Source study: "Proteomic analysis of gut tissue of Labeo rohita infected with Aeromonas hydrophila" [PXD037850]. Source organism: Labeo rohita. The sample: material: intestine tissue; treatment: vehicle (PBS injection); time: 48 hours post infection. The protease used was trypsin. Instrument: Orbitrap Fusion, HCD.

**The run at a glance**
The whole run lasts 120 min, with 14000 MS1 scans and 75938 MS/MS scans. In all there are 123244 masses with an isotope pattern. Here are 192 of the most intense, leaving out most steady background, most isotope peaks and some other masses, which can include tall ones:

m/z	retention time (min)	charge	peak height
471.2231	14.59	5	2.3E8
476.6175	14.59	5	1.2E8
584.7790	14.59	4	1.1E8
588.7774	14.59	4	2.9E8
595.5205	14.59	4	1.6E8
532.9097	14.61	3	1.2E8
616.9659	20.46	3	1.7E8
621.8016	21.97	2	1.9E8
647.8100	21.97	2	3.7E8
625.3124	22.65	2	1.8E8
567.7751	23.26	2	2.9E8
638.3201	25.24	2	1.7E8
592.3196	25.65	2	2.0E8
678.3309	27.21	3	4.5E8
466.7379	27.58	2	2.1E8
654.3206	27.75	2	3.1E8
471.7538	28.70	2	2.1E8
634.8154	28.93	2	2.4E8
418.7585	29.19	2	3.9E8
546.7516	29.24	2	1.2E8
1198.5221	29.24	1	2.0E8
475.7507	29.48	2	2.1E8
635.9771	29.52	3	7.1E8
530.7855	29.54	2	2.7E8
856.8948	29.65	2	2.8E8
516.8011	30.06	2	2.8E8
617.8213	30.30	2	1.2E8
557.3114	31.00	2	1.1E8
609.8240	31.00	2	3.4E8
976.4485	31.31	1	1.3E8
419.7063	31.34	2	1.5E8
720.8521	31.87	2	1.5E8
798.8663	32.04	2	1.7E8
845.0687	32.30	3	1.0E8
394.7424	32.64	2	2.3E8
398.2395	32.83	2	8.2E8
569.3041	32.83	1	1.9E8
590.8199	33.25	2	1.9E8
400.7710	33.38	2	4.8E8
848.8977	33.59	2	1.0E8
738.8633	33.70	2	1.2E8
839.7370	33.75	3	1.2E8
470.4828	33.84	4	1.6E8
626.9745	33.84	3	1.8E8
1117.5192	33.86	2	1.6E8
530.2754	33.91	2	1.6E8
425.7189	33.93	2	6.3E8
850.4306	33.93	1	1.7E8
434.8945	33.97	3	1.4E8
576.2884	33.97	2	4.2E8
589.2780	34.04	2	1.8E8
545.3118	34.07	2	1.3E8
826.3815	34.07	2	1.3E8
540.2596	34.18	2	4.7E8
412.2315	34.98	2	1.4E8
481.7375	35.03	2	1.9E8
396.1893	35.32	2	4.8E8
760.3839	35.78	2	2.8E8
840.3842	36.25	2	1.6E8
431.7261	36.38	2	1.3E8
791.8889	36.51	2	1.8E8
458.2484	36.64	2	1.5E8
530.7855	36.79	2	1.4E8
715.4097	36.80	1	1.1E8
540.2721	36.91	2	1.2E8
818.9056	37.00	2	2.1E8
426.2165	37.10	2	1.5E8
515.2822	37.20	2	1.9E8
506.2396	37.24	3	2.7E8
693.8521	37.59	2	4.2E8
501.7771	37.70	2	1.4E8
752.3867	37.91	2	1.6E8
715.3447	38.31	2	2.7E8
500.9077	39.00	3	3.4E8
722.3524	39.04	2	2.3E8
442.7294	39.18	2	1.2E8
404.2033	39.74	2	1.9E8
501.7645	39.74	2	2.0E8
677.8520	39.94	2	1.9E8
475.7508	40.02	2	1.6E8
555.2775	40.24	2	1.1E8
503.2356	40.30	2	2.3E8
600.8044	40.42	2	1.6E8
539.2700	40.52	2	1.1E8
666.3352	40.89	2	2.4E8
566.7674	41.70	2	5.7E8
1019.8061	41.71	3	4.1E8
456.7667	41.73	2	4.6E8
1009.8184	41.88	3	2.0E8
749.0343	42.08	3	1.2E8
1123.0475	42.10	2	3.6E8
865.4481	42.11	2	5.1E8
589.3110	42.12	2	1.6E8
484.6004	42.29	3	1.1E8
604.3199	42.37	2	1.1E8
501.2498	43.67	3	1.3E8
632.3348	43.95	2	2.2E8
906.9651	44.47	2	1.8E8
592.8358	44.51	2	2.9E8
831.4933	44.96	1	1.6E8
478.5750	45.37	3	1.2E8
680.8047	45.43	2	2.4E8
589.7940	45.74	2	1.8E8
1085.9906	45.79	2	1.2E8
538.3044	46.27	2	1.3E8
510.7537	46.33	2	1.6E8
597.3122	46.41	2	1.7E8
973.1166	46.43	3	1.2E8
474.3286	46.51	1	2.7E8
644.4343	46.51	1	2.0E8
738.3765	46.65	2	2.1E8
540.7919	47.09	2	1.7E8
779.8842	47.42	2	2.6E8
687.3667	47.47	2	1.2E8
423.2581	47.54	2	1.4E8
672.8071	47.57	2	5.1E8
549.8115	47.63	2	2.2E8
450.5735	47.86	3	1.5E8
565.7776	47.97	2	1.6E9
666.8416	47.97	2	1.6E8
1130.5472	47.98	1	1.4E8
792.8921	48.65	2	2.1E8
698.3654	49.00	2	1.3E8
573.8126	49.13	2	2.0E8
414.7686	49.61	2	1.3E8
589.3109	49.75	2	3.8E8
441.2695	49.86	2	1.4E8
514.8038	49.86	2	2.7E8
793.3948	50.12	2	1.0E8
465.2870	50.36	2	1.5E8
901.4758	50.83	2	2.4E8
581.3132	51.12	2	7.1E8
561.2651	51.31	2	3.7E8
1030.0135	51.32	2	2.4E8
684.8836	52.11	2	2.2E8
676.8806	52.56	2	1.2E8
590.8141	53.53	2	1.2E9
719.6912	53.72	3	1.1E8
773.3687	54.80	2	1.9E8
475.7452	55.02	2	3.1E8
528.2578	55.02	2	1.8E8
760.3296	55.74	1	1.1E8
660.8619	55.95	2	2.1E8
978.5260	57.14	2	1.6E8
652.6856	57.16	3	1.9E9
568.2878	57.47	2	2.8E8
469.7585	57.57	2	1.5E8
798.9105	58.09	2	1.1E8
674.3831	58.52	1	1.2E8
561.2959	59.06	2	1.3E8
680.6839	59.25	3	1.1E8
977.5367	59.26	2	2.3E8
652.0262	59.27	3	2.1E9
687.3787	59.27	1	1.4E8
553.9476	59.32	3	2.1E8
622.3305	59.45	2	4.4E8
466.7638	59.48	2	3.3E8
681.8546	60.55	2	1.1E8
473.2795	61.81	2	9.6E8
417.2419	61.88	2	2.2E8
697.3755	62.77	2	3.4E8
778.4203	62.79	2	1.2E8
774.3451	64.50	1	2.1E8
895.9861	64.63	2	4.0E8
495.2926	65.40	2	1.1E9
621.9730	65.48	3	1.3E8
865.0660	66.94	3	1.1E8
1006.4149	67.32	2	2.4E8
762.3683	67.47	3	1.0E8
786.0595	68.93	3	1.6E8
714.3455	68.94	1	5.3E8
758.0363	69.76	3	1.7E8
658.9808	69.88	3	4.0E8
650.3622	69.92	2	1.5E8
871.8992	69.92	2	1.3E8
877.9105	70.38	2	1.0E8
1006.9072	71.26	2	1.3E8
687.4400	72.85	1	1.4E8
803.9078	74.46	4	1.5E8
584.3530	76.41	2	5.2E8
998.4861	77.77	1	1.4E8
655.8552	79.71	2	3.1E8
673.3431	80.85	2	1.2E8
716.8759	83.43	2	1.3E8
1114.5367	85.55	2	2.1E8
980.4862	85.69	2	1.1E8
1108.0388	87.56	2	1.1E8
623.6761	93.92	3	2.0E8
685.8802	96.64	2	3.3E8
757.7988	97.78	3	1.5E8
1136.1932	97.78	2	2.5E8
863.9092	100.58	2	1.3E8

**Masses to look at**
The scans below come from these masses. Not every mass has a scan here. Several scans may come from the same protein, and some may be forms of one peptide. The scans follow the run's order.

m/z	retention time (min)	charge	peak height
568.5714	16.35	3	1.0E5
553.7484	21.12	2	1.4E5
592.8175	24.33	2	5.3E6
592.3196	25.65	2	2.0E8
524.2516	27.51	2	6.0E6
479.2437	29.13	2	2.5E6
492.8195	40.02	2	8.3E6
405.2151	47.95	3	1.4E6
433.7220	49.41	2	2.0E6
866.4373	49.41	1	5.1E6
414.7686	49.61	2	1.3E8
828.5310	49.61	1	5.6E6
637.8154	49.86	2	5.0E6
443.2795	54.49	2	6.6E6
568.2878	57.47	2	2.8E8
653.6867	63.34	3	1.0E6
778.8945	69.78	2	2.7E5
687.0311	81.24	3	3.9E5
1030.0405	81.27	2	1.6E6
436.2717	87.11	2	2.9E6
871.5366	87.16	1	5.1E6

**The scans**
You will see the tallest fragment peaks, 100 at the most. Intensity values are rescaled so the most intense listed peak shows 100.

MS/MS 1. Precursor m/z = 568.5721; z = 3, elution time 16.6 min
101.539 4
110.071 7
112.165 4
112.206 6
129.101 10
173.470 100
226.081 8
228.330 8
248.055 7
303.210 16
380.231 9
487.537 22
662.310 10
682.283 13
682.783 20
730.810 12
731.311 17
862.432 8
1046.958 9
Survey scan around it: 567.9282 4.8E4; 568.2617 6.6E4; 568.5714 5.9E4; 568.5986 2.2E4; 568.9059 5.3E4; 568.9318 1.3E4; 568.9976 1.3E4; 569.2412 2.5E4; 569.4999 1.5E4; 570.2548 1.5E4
What it could be: {"ENPPAEDSSDEDDKR": "strong"}
Identified fragments:
ion	m/z
b2-H2O	226.081
y2	303.210
y5	662.310
y12++	682.283
y12++ isotope	682.783
y13++	730.810
y13++ isotope	731.311

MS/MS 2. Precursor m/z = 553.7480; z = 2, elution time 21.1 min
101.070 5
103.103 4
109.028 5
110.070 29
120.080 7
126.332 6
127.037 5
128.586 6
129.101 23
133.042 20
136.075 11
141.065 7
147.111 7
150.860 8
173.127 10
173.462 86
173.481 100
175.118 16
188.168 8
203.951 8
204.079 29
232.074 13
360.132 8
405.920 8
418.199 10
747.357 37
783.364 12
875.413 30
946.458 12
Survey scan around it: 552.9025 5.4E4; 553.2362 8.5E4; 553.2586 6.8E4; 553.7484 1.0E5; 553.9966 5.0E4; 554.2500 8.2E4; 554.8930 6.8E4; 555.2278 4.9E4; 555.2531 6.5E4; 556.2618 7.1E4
What it could be: {"C(+57.02)AQSELNER": "very strong"}
Identified fragments:
ion	m/z
imm. Q	101.070
a1	133.042
y1	175.118
a2	204.079
b2	232.074
b3	360.132
y3	418.199
y6	747.357
y7	875.413
y8	946.458

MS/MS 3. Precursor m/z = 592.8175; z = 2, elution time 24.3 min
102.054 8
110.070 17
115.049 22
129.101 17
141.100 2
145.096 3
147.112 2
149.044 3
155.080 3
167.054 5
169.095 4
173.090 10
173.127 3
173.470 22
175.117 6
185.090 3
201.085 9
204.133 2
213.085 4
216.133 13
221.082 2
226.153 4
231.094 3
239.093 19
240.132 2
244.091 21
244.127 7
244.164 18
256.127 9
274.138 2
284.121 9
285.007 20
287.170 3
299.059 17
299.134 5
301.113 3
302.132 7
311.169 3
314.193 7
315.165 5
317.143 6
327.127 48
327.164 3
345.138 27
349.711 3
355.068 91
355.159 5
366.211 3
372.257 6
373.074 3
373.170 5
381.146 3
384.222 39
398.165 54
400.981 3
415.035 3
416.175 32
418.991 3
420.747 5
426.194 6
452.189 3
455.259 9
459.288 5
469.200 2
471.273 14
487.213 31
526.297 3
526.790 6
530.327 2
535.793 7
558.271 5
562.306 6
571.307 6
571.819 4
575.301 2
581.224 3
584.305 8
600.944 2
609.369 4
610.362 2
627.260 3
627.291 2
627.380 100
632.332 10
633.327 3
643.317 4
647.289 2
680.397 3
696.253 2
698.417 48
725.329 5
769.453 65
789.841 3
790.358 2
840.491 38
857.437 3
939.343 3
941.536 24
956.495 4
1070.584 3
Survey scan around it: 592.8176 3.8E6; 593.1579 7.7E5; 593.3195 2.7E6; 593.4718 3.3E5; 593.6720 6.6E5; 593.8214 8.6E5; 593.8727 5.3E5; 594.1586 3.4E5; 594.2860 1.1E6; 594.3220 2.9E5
What it could be: {"(+43.01)-AETAAAPASKPK": "strong"}
Identified fragments:
ion	m/z
imm. E	102.054
b1	115.049
y1-H2O	129.101
int. AP-CO	141.100
int. TA-CO	145.096
y1	147.112
int. TA-H2O	155.080
int. AP	169.095
int. TA	173.090
int. ET-H2O	213.085
int. SK	216.133
y2-H2O	226.153
int. ET	231.094
int. AAP	240.132
b2	244.091
int. TAA	244.127
y2	244.164
int. PAS	256.127
int. ETA-H2O	284.121
int. ASK	287.170
int. ETA	302.132
int. AAAP	311.169
y6++	314.193
int. TAAA	315.165
a3	317.143
b3-H2O	327.127
int. APAS	327.164
b3	345.138
y7++	349.711
y3	372.257
int. ETAA	373.170
int. PASK	384.222
b4-H2O	398.165
b4	416.175
y9++	420.747
y4	459.288
b5-H2O	469.200
y10++	471.273
b5	487.213
y11-H2O++	526.790
y5	530.327
y11++	535.793
precursor-NH3++	584.305
y6-H2O	609.369
y6	627.380
y7-H2O	680.397
y7	698.417
y8	769.453
y9	840.491
y10	941.536
y11	1070.584

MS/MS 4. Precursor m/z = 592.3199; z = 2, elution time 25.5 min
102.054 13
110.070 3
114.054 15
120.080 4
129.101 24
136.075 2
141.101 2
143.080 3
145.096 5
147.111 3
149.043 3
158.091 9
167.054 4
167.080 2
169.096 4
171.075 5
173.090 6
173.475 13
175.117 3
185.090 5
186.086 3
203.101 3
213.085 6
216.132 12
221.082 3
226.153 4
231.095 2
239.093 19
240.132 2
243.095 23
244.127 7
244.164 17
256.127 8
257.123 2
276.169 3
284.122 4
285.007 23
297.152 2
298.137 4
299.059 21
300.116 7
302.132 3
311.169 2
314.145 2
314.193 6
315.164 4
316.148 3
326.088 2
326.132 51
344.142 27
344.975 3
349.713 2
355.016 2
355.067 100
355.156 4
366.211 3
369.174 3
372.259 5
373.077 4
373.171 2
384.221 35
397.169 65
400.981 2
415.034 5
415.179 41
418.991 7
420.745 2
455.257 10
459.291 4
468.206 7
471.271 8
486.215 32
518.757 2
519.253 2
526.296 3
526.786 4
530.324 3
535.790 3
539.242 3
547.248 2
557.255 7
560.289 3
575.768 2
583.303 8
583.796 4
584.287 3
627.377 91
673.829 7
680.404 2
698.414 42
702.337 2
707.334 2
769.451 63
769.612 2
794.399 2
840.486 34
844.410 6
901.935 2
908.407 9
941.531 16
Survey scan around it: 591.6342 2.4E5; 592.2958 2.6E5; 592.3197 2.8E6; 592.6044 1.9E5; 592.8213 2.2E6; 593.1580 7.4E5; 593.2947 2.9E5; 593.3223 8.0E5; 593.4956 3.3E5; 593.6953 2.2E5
Compared with scan 3, the neutral mass is about 1.00 Da lighter. Shared peaks include scan 3's y7, y7++, y8, y9, y9++, y10, y10++ and y11++. Shifted by that mass: that scan's b1 to 114.054, b2 to 243.095, b3 to 344.142, b4 to 415.179, b5 to 486.215.
What it could be: {"(+42.01)-AETAAAPASKPK": "very strong"}
Identified fragments:
ion	m/z
imm. E	102.054
b1	114.054
y1-H2O	129.101
int. AP-CO	141.101
int. AA	143.080
int. TA-CO	145.096
y1	147.111
int. AP	169.096
int. TA	173.090
int. ET-CO	203.101
int. ET-H2O	213.085
int. SK	216.132
y2-H2O	226.153
int. ET	231.095
int. AAP	240.132
b2	243.095
int. TAA	244.127
y2	244.164
int. PAS	256.127
int. ETA-H2O	284.122
int. ETA	302.132
int. AAAP	311.169
y6++	314.193
int. TAAA	315.164
a3	316.148
b3-H2O	326.132
b3	344.142
y7++	349.713
y3	372.259
int. ETAA	373.171
int. PASK	384.221
b4-H2O	397.169
b4	415.179
y9++	420.745
y4	459.291
b5-H2O	468.206
y10++	471.271
b5	486.215
y11-H2O++	526.786
y5	530.324
y11++	535.790
b6-H2O	539.242
b6	557.255
precursor-H2O++	583.303
precursor-NH3++	583.796
y6	627.377
y7-H2O	680.404
y7	698.414
b8-H2O	707.334
y8	769.451
y9	840.486
y10	941.531

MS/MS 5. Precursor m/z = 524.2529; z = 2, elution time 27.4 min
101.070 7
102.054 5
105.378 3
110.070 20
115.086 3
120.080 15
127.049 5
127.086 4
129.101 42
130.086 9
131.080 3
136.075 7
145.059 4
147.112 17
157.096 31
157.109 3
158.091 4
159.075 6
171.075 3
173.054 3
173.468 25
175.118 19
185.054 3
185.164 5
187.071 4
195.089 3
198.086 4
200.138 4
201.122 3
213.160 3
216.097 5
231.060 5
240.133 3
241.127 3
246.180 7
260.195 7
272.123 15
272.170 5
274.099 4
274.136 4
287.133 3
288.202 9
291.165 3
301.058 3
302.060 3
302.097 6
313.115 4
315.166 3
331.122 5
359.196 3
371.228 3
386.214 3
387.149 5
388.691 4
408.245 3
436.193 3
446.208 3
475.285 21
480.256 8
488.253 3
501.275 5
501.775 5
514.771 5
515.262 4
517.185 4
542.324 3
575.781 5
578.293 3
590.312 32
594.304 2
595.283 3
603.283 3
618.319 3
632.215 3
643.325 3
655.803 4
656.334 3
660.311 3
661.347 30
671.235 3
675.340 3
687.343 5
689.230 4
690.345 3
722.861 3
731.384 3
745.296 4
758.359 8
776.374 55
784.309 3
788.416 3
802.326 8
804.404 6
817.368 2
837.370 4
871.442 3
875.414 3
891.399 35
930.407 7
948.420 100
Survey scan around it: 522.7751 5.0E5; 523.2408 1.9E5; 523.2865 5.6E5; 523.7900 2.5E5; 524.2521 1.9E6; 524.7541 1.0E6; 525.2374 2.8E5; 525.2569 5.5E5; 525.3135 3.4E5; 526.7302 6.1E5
What it could be: {"VGDN(+0.98)ADSQIK": "very strong"}
Identified fragments:
ion	m/z
imm. Q	101.070
a2	129.101
y1-NH3	130.086
int. GD-CO	145.059
y1	147.112
b2	157.096
int. N(+0.98)A-CO	159.075
int. GD	173.054
int. N(+0.98)A	187.071
int. SQ-H2O	198.086
int. SQ	216.097
int. DN(+0.98)	231.060
y2	260.195
b3	272.123
int. ADS	274.099
int. DN(+0.98)A	302.097
int. DSQ-H2O	313.115
int. DSQ	331.122
y3-NH3	371.228
b4	387.149
y7++	388.691
y8++	446.208
y4	475.285
y5	590.312
y6	661.347
y7-H2O	758.359
y7	776.374
y8	891.399
y9-H2O	930.407
y9	948.420

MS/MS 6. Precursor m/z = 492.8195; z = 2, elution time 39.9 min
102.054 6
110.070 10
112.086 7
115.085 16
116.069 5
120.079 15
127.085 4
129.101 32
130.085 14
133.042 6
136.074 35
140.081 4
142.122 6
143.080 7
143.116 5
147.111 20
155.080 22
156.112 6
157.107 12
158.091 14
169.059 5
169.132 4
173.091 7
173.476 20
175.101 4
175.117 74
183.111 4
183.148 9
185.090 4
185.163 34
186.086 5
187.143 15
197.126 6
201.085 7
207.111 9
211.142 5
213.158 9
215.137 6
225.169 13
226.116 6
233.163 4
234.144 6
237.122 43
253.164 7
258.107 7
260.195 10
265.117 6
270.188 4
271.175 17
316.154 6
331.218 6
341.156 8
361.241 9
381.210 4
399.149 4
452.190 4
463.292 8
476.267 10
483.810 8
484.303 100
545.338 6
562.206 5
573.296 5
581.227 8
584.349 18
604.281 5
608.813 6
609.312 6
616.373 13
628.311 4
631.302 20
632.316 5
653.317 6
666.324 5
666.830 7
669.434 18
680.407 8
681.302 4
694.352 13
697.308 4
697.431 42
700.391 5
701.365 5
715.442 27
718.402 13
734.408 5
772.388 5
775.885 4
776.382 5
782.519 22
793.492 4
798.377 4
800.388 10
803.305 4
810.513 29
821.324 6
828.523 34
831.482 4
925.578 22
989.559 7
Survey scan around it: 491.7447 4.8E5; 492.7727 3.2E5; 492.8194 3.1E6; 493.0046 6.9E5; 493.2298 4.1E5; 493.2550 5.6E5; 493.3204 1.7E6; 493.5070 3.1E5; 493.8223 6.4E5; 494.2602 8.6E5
What it could be: {"RLVASGLLR": "very strong"}
Identified fragments:
ion	m/z
imm. R-NH3	112.086
y1-H2O	157.107
y1-NH3	158.091
y1	175.117
b2-NH3	253.164
b2	270.188
y2-NH3	271.175
precursor-H2O++	483.810
precursor-NH3++	484.303
y5	545.338
b6	584.349
y6	616.373
a7	669.434
b7-NH3	680.407
b7	697.431
y7	715.442
a8	782.519
b8-NH3	793.492
b8	810.513
y8	828.523

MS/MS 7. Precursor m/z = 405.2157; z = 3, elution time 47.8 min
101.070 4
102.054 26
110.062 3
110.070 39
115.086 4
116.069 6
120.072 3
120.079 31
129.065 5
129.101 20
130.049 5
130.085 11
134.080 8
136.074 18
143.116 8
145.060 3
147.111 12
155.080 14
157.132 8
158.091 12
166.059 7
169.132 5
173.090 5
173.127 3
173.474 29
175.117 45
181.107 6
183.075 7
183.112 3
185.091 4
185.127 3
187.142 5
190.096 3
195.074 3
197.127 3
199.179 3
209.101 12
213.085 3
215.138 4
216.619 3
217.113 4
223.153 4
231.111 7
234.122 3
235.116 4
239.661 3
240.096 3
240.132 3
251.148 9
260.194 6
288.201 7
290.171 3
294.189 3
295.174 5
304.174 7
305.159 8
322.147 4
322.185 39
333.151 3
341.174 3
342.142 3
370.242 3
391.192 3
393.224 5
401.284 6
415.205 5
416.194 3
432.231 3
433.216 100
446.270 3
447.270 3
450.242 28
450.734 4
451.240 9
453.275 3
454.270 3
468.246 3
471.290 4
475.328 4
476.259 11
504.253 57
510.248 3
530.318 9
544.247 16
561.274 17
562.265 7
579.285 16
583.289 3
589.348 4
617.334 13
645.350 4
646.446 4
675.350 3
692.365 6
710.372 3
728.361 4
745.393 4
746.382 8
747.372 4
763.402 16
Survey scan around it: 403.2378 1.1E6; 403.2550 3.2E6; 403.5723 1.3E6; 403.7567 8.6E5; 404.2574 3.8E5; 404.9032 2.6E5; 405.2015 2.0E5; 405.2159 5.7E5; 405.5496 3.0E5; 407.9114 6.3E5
What it could be: {"EAIHALEQFR": "very strong"}
Identified fragments:
ion	m/z
imm. Q	101.070
a1	102.054
imm. H	110.070
imm. F	120.079
int. AI-CO	157.132
y1-NH3	158.091
a2	173.090
y1	175.117
int. HA-CO	181.107
b2-H2O	183.075
int. AI	185.127
int. HA	209.101
b4-H2O++	217.113
int. IH-CO	223.153
int. IH	251.148
y2-H2O	304.174
y2-NH3	305.159
y2	322.185
int. AIHA	393.224
y3-H2O	432.231
b4-H2O	433.216
y3	450.242
y7++	450.734
b5-H2O	504.253
y4-H2O	561.274
y4	579.285
b6-H2O	617.334
y5	692.365
y6-H2O	745.393
b7-H2O	746.382
y6	763.402

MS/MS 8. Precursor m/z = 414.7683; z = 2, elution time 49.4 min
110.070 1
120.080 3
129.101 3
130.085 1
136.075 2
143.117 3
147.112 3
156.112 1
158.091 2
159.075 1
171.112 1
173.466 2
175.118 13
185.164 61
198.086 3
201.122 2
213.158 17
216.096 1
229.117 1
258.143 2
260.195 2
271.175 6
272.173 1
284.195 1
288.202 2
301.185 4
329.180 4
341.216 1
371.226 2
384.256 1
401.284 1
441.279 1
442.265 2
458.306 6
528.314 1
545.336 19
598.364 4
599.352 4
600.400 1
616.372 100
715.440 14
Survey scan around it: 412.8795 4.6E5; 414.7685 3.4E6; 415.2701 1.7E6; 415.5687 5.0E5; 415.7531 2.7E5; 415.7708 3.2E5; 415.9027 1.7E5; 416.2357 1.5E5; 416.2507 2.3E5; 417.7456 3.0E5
Compared with scan 6, this peptide measures about 156.10 Da lighter. Recurring here: scan 6's y1, y5, y6 and y7.
What it could be: {"LVASGLLR": "very strong"}
Identified fragments:
ion	m/z
int. VA-CO	143.117
y1-NH3	158.091
int. AS	159.075
int. VA	171.112
y1	175.118
a2	185.164
int. ASG-H2O	198.086
b2	213.158
int. ASG	216.096
int. VAS	258.143
y2-NH3	271.175
b3	284.195
y2	288.202
int. ASGL	329.180
b4	371.226
y3-NH3	384.256
y3	401.284
y4-NH3	441.279
y4	458.306
y5-NH3	528.314
y5	545.336
y6-H2O	598.364
y6-NH3	599.352
y6	616.372
y7	715.440

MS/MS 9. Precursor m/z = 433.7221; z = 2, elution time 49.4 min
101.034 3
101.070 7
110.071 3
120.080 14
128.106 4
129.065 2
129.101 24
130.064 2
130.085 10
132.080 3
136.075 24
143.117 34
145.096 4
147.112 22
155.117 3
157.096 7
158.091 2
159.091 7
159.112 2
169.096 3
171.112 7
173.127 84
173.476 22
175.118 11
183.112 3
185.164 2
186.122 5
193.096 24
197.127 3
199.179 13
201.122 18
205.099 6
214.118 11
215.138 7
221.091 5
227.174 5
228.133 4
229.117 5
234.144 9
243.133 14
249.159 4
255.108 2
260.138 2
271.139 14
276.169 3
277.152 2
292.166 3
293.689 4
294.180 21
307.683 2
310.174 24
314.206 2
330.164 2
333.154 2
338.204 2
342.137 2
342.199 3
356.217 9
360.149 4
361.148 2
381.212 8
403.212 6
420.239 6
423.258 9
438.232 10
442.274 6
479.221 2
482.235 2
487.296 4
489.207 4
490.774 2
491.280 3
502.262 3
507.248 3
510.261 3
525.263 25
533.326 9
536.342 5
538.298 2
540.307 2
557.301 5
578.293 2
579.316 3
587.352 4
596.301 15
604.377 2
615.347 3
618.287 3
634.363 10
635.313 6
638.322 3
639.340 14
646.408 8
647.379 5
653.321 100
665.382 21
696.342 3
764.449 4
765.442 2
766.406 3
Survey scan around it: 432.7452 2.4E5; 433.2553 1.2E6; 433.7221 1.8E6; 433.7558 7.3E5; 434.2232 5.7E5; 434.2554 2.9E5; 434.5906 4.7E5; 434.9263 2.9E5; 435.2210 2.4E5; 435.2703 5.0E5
What it could be: {"(+43.01)-GIGASGSFK": "strong"}
Identified fragments:
ion	m/z
b1	101.034
imm. F	120.080
y1-H2O	129.101
y1-NH3	130.085
y1	147.112
a2	186.122
b2	214.118
b3	271.139
y2-H2O	276.169
y2-NH3	277.152
y2	294.180
y3	381.212
y4	438.232
y5-H2O	507.248
y5	525.263
y6-H2O	578.293
y6	596.301
y7-H2O	635.313
y7	653.321
y8	766.406

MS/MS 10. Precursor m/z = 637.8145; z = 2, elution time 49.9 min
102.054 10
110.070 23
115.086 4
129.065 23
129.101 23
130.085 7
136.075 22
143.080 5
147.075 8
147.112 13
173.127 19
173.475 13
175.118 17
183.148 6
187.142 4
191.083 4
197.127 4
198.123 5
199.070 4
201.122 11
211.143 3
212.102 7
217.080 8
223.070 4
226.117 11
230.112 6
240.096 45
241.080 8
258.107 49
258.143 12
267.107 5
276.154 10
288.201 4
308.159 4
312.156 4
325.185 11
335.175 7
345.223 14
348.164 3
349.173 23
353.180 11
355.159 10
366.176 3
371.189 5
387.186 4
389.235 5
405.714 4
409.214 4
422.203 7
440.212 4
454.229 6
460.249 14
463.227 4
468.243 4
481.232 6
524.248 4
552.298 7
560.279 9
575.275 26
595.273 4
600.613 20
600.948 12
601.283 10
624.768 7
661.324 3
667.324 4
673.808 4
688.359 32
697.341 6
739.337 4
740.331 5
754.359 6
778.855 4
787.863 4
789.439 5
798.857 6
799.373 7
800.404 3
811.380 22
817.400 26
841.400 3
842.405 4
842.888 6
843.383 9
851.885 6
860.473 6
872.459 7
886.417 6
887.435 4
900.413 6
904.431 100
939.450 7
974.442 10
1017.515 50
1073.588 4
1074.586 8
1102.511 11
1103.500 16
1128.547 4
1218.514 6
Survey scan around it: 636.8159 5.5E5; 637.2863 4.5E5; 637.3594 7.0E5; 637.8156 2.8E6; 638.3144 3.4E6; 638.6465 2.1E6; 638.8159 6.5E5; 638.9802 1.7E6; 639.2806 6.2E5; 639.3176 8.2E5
What it could be: {"EQISEIDDAVR": "very strong"}
Identified fragments:
ion	m/z
a1	102.054
int. IS-CO	173.127
y1	175.118
int. SE-H2O	199.070
int. IS	201.122
int. SE	217.080
a2	230.112
b2-H2O	240.096
b2-NH3	241.080
b2	258.107
y3	345.223
b3-H2O	353.180
b3	371.189
b4-H2O	440.212
y4	460.249
y5	575.275
y6	688.359
y7	817.400
y8-H2O	886.417
y8	904.431
y9	1017.515
y10-NH3	1128.547

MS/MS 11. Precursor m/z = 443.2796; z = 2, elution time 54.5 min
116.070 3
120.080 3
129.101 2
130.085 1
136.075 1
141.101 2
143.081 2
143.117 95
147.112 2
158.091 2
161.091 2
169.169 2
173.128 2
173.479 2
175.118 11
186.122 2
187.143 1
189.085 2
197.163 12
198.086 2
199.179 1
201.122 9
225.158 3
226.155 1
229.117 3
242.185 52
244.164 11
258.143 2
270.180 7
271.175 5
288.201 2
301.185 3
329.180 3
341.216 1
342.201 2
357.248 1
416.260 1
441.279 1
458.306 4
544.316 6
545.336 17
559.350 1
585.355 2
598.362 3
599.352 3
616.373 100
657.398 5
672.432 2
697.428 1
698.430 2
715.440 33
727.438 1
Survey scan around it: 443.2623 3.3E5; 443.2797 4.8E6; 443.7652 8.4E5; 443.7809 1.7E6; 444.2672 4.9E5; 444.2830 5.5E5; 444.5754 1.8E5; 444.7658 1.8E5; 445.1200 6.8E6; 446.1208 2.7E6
Against scan 8, this peptide measures about 57.02 Da heavier. Recurring here: that scan's y1, y2, y4, y5, y6 and y7. Moved by the same mass: that scan's b2 to 270.180, b3 to 341.216.
What it could be: {"(+57.02)-LVASGLLR": "strong"}
Identified fragments:
ion	m/z
a1	143.117
y1-NH3	158.091
y1	175.118
a2	242.185
int. VAS	258.143
b2	270.180
y2-NH3	271.175
y2	288.201
int. ASGL	329.180
b3	341.216
y4-NH3	441.279
y4	458.306
y5	545.336
y6-NH3	599.352
y6	616.373
y7-H2O	697.428
y7	715.440

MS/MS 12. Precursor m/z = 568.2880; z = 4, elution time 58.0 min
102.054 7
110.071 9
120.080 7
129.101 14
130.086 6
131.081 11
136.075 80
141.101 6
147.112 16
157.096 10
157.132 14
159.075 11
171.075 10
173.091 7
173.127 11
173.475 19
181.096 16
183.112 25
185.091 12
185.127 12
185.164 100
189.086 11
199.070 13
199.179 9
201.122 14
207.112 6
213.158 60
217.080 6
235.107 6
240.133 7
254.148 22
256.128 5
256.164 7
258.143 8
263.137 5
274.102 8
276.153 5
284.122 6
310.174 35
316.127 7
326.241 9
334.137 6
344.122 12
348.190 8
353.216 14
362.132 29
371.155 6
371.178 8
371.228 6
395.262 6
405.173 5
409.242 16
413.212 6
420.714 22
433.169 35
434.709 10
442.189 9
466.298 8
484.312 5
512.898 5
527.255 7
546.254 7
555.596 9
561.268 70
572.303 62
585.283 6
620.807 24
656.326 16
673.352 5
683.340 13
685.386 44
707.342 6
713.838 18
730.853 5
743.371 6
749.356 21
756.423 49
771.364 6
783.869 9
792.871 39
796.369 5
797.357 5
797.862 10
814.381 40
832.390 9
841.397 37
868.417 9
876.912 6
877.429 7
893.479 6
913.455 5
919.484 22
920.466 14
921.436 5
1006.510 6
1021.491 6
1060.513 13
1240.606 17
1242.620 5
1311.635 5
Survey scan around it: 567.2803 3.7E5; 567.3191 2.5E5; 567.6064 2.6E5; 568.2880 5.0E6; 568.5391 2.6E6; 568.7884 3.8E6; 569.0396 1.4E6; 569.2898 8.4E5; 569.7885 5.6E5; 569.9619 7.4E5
What it could be: unknown

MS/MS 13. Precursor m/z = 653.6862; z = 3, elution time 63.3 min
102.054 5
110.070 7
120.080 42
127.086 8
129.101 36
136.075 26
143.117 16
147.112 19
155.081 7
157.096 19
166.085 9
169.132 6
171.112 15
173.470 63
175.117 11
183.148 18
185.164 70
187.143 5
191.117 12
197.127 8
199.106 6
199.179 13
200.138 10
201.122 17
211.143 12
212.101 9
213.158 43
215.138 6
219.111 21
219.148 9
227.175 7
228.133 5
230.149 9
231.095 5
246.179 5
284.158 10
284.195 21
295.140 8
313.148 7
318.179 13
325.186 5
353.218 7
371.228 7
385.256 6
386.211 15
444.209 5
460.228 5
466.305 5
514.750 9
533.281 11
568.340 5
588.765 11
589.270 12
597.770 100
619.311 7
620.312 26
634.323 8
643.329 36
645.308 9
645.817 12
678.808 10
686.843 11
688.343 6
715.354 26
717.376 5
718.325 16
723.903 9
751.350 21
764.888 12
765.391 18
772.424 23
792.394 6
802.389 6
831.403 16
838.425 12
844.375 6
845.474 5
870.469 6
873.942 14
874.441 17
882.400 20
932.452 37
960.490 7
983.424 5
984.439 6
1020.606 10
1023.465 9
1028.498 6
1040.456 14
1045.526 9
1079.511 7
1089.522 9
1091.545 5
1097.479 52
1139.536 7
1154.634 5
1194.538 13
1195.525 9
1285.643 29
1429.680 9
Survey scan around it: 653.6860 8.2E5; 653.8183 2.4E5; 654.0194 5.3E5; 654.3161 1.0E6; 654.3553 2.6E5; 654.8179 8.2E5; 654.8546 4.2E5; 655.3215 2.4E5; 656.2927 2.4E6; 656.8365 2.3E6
What it could be: {"IVAFVGSPVEDNEKDLVK": "very strong"}
Identified fragments:
ion	m/z
imm. E	102.054
imm. F	120.080
y1-H2O	129.101
y1	147.112
a2	185.164
b2	213.158
y2	246.179
int. SPV	284.158
b3	284.195
int. VAF	318.179
y11-H2O++	634.323
y11++	643.329
y12++	686.843
y13++	715.354
y14++	764.888
y14++ isotope	765.391
y15++	838.425
y7	845.474
y16++	873.942
y16++ isotope	874.441
y8	960.490
y9	1089.522
y11	1285.643
Apparently also in the isolation window: LPGGTMMSFPNR, 2+, precursor 654.31. Ions: y1 175.117, b2 211.143, b4 325.186, y3 386.211, y4 533.281, y5 620.312, y6 751.350, y9 1040.456, y10 1097.479

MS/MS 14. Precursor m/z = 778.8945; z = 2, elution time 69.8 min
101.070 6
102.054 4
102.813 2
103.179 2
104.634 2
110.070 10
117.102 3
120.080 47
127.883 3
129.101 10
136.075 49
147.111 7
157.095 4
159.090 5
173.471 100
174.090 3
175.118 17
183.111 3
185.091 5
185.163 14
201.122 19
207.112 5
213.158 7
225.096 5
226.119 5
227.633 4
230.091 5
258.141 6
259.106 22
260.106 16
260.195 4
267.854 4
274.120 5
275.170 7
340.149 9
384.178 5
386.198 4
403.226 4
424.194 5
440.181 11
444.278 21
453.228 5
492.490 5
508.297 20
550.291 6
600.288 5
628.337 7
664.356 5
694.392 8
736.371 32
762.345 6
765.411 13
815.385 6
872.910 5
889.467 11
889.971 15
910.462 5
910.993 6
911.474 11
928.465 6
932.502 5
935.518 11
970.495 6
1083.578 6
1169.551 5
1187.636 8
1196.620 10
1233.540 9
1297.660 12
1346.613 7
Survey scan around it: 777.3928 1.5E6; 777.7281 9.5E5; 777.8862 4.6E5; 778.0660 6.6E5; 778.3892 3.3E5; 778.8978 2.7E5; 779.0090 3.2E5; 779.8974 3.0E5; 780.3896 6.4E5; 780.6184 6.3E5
What it could be: {"VC(+57.02)TNFGITGYPSLK": "very strong"}
Identified fragments:
ion	m/z
imm. F	120.080
y1-H2O	129.101
imm. Y	136.075
y1	147.111
b2	260.106
y2	260.195
y4	444.278
y6	664.356
y7	765.411
y9	935.518
y11	1196.620
y12	1297.660

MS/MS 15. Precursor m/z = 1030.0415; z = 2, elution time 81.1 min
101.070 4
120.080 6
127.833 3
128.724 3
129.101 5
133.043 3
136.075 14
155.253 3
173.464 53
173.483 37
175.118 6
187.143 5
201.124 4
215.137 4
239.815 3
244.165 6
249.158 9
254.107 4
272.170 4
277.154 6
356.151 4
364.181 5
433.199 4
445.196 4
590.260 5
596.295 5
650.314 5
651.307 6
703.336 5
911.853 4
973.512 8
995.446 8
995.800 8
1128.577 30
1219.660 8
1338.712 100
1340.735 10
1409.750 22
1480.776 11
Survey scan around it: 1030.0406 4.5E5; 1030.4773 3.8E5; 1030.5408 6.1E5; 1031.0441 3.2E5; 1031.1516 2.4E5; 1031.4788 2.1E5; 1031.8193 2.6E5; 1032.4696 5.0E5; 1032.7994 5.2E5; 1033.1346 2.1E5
What it could be: {"YLSSQAAPLPLTAAEEELR": "strong"}
Identified fragments:
ion	m/z
imm. Q	101.070
imm. Y	136.075
y1	175.118
int. LT-CO	187.143
int. LS	201.124
int. LT	215.137
a2	249.158
b2	277.154
b3	364.181
b4-H2O	433.199
b6	650.314
b7-H2O	703.336
y10	1128.577
y12	1338.712
y13	1409.750
y14	1480.776

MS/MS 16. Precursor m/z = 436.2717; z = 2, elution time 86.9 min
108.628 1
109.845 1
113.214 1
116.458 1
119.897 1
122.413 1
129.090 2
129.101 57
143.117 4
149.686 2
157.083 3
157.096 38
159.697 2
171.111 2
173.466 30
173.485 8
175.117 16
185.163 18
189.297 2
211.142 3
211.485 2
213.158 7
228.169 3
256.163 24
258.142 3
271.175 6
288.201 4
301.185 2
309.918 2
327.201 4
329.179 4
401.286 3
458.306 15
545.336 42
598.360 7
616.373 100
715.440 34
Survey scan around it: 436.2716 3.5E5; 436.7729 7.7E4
Compared with scan 11, the neutral mass is about 14.02 Da lighter. The peaks in common include that scan's y1, y2, y4, y5, y6 and y7. Moved by the same mass: that scan's b2 to 256.163, b3 to 327.201.
What it could be: {"(+43.01)-LVASGLLR": "strong"}
Identified fragments:
ion	m/z
a1	129.101
int. VA-CO	143.117
b1	157.096
int. VA	171.111
y1	175.117
a2	228.169
b2	256.163
int. VAS	258.142
y2-NH3	271.175
y2	288.201
b3	327.201
int. ASGL	329.179
y3	401.286
y4	458.306
y5	545.336
y6-H2O	598.360
y6	616.373
y7	715.440

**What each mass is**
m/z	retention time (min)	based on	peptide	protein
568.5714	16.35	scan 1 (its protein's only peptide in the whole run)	ENPPAEDSSDEDDKR	dolichyl-diphosphooligosaccharide--protein glycotransferase (A0ABQ8LWK8) (rests on one peptide)
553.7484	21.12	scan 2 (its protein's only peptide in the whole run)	C(+57.02)AQSELNER	Keratin, type I cytoskeletal 18 (A0ABQ8MNC7) (or a close relative) (rests on one peptide)
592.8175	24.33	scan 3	(+43.01)-AETAAAPASKPK	Histone-like protein (A0A498LH16)
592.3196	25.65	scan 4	(+42.01)-AETAAAPASKPK	Histone-like protein (A0A498LH16)
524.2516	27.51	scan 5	VGDN(+0.98)ADSQIK	Histone-like protein (A0A498LH16)
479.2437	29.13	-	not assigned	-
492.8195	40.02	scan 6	RLVASGLLR	Histone-like protein (A0A498LH16)
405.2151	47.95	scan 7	EAIHALEQFR	Twinfilin-1 (A0ABQ8MRJ3)
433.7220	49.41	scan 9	(+43.01)-GIGASGSFK	Histone-like protein (A0A498LH16)
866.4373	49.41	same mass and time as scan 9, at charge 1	(+43.01)-GIGASGSFK	Histone-like protein (A0A498LH16)
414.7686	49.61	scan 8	LVASGLLR	Histone-like protein (A0A498LH16)
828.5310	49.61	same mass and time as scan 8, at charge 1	LVASGLLR	Histone-like protein (A0A498LH16)
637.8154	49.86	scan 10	EQISEIDDAVR	Activated RNA polymerase II transcriptional coactivator p15 (A0ABQ8MBC6)
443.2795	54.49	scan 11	(+57.02)-LVASGLLR	Histone-like protein (A0A498LH16)
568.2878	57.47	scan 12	not assigned	-
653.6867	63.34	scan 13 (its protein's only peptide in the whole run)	IVAFVGSPVEDNEKDLVK	26S proteasome non-ATPase regulatory subunit 4 (A0A498LB57) (rests on one peptide)
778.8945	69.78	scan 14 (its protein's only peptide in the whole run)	VC(+57.02)TNFGITGYPSLK	Sulfhydryl oxidase 1 (A0ABQ8MI32) (rests on one peptide)
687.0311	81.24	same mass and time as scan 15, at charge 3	YLSSQAAPLPLTAAEEELR	Twinfilin-1 (A0ABQ8MRJ3)
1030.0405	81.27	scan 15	YLSSQAAPLPLTAAEEELR	Twinfilin-1 (A0ABQ8MRJ3)
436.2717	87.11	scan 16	(+43.01)-LVASGLLR	Histone-like protein (A0A498LH16)
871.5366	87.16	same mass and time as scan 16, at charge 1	(+43.01)-LVASGLLR	Histone-like protein (A0A498LH16)

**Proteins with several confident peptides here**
- Scans 3, 4, 5, 6, 8, 9, 11 and 16: 5 peptides of Histone-like protein (ROHU_032351, A0A498LH16). These scans cover residues 11-22, 68-77, 82-90 and 94-102 of its 208 residues.
- Scans 7 and 15: 2 peptides of Twinfilin-1 (H4Q32_021726, A0ABQ8MRJ3). These scans cover residues 172-190 and 220-229 of its 384 residues.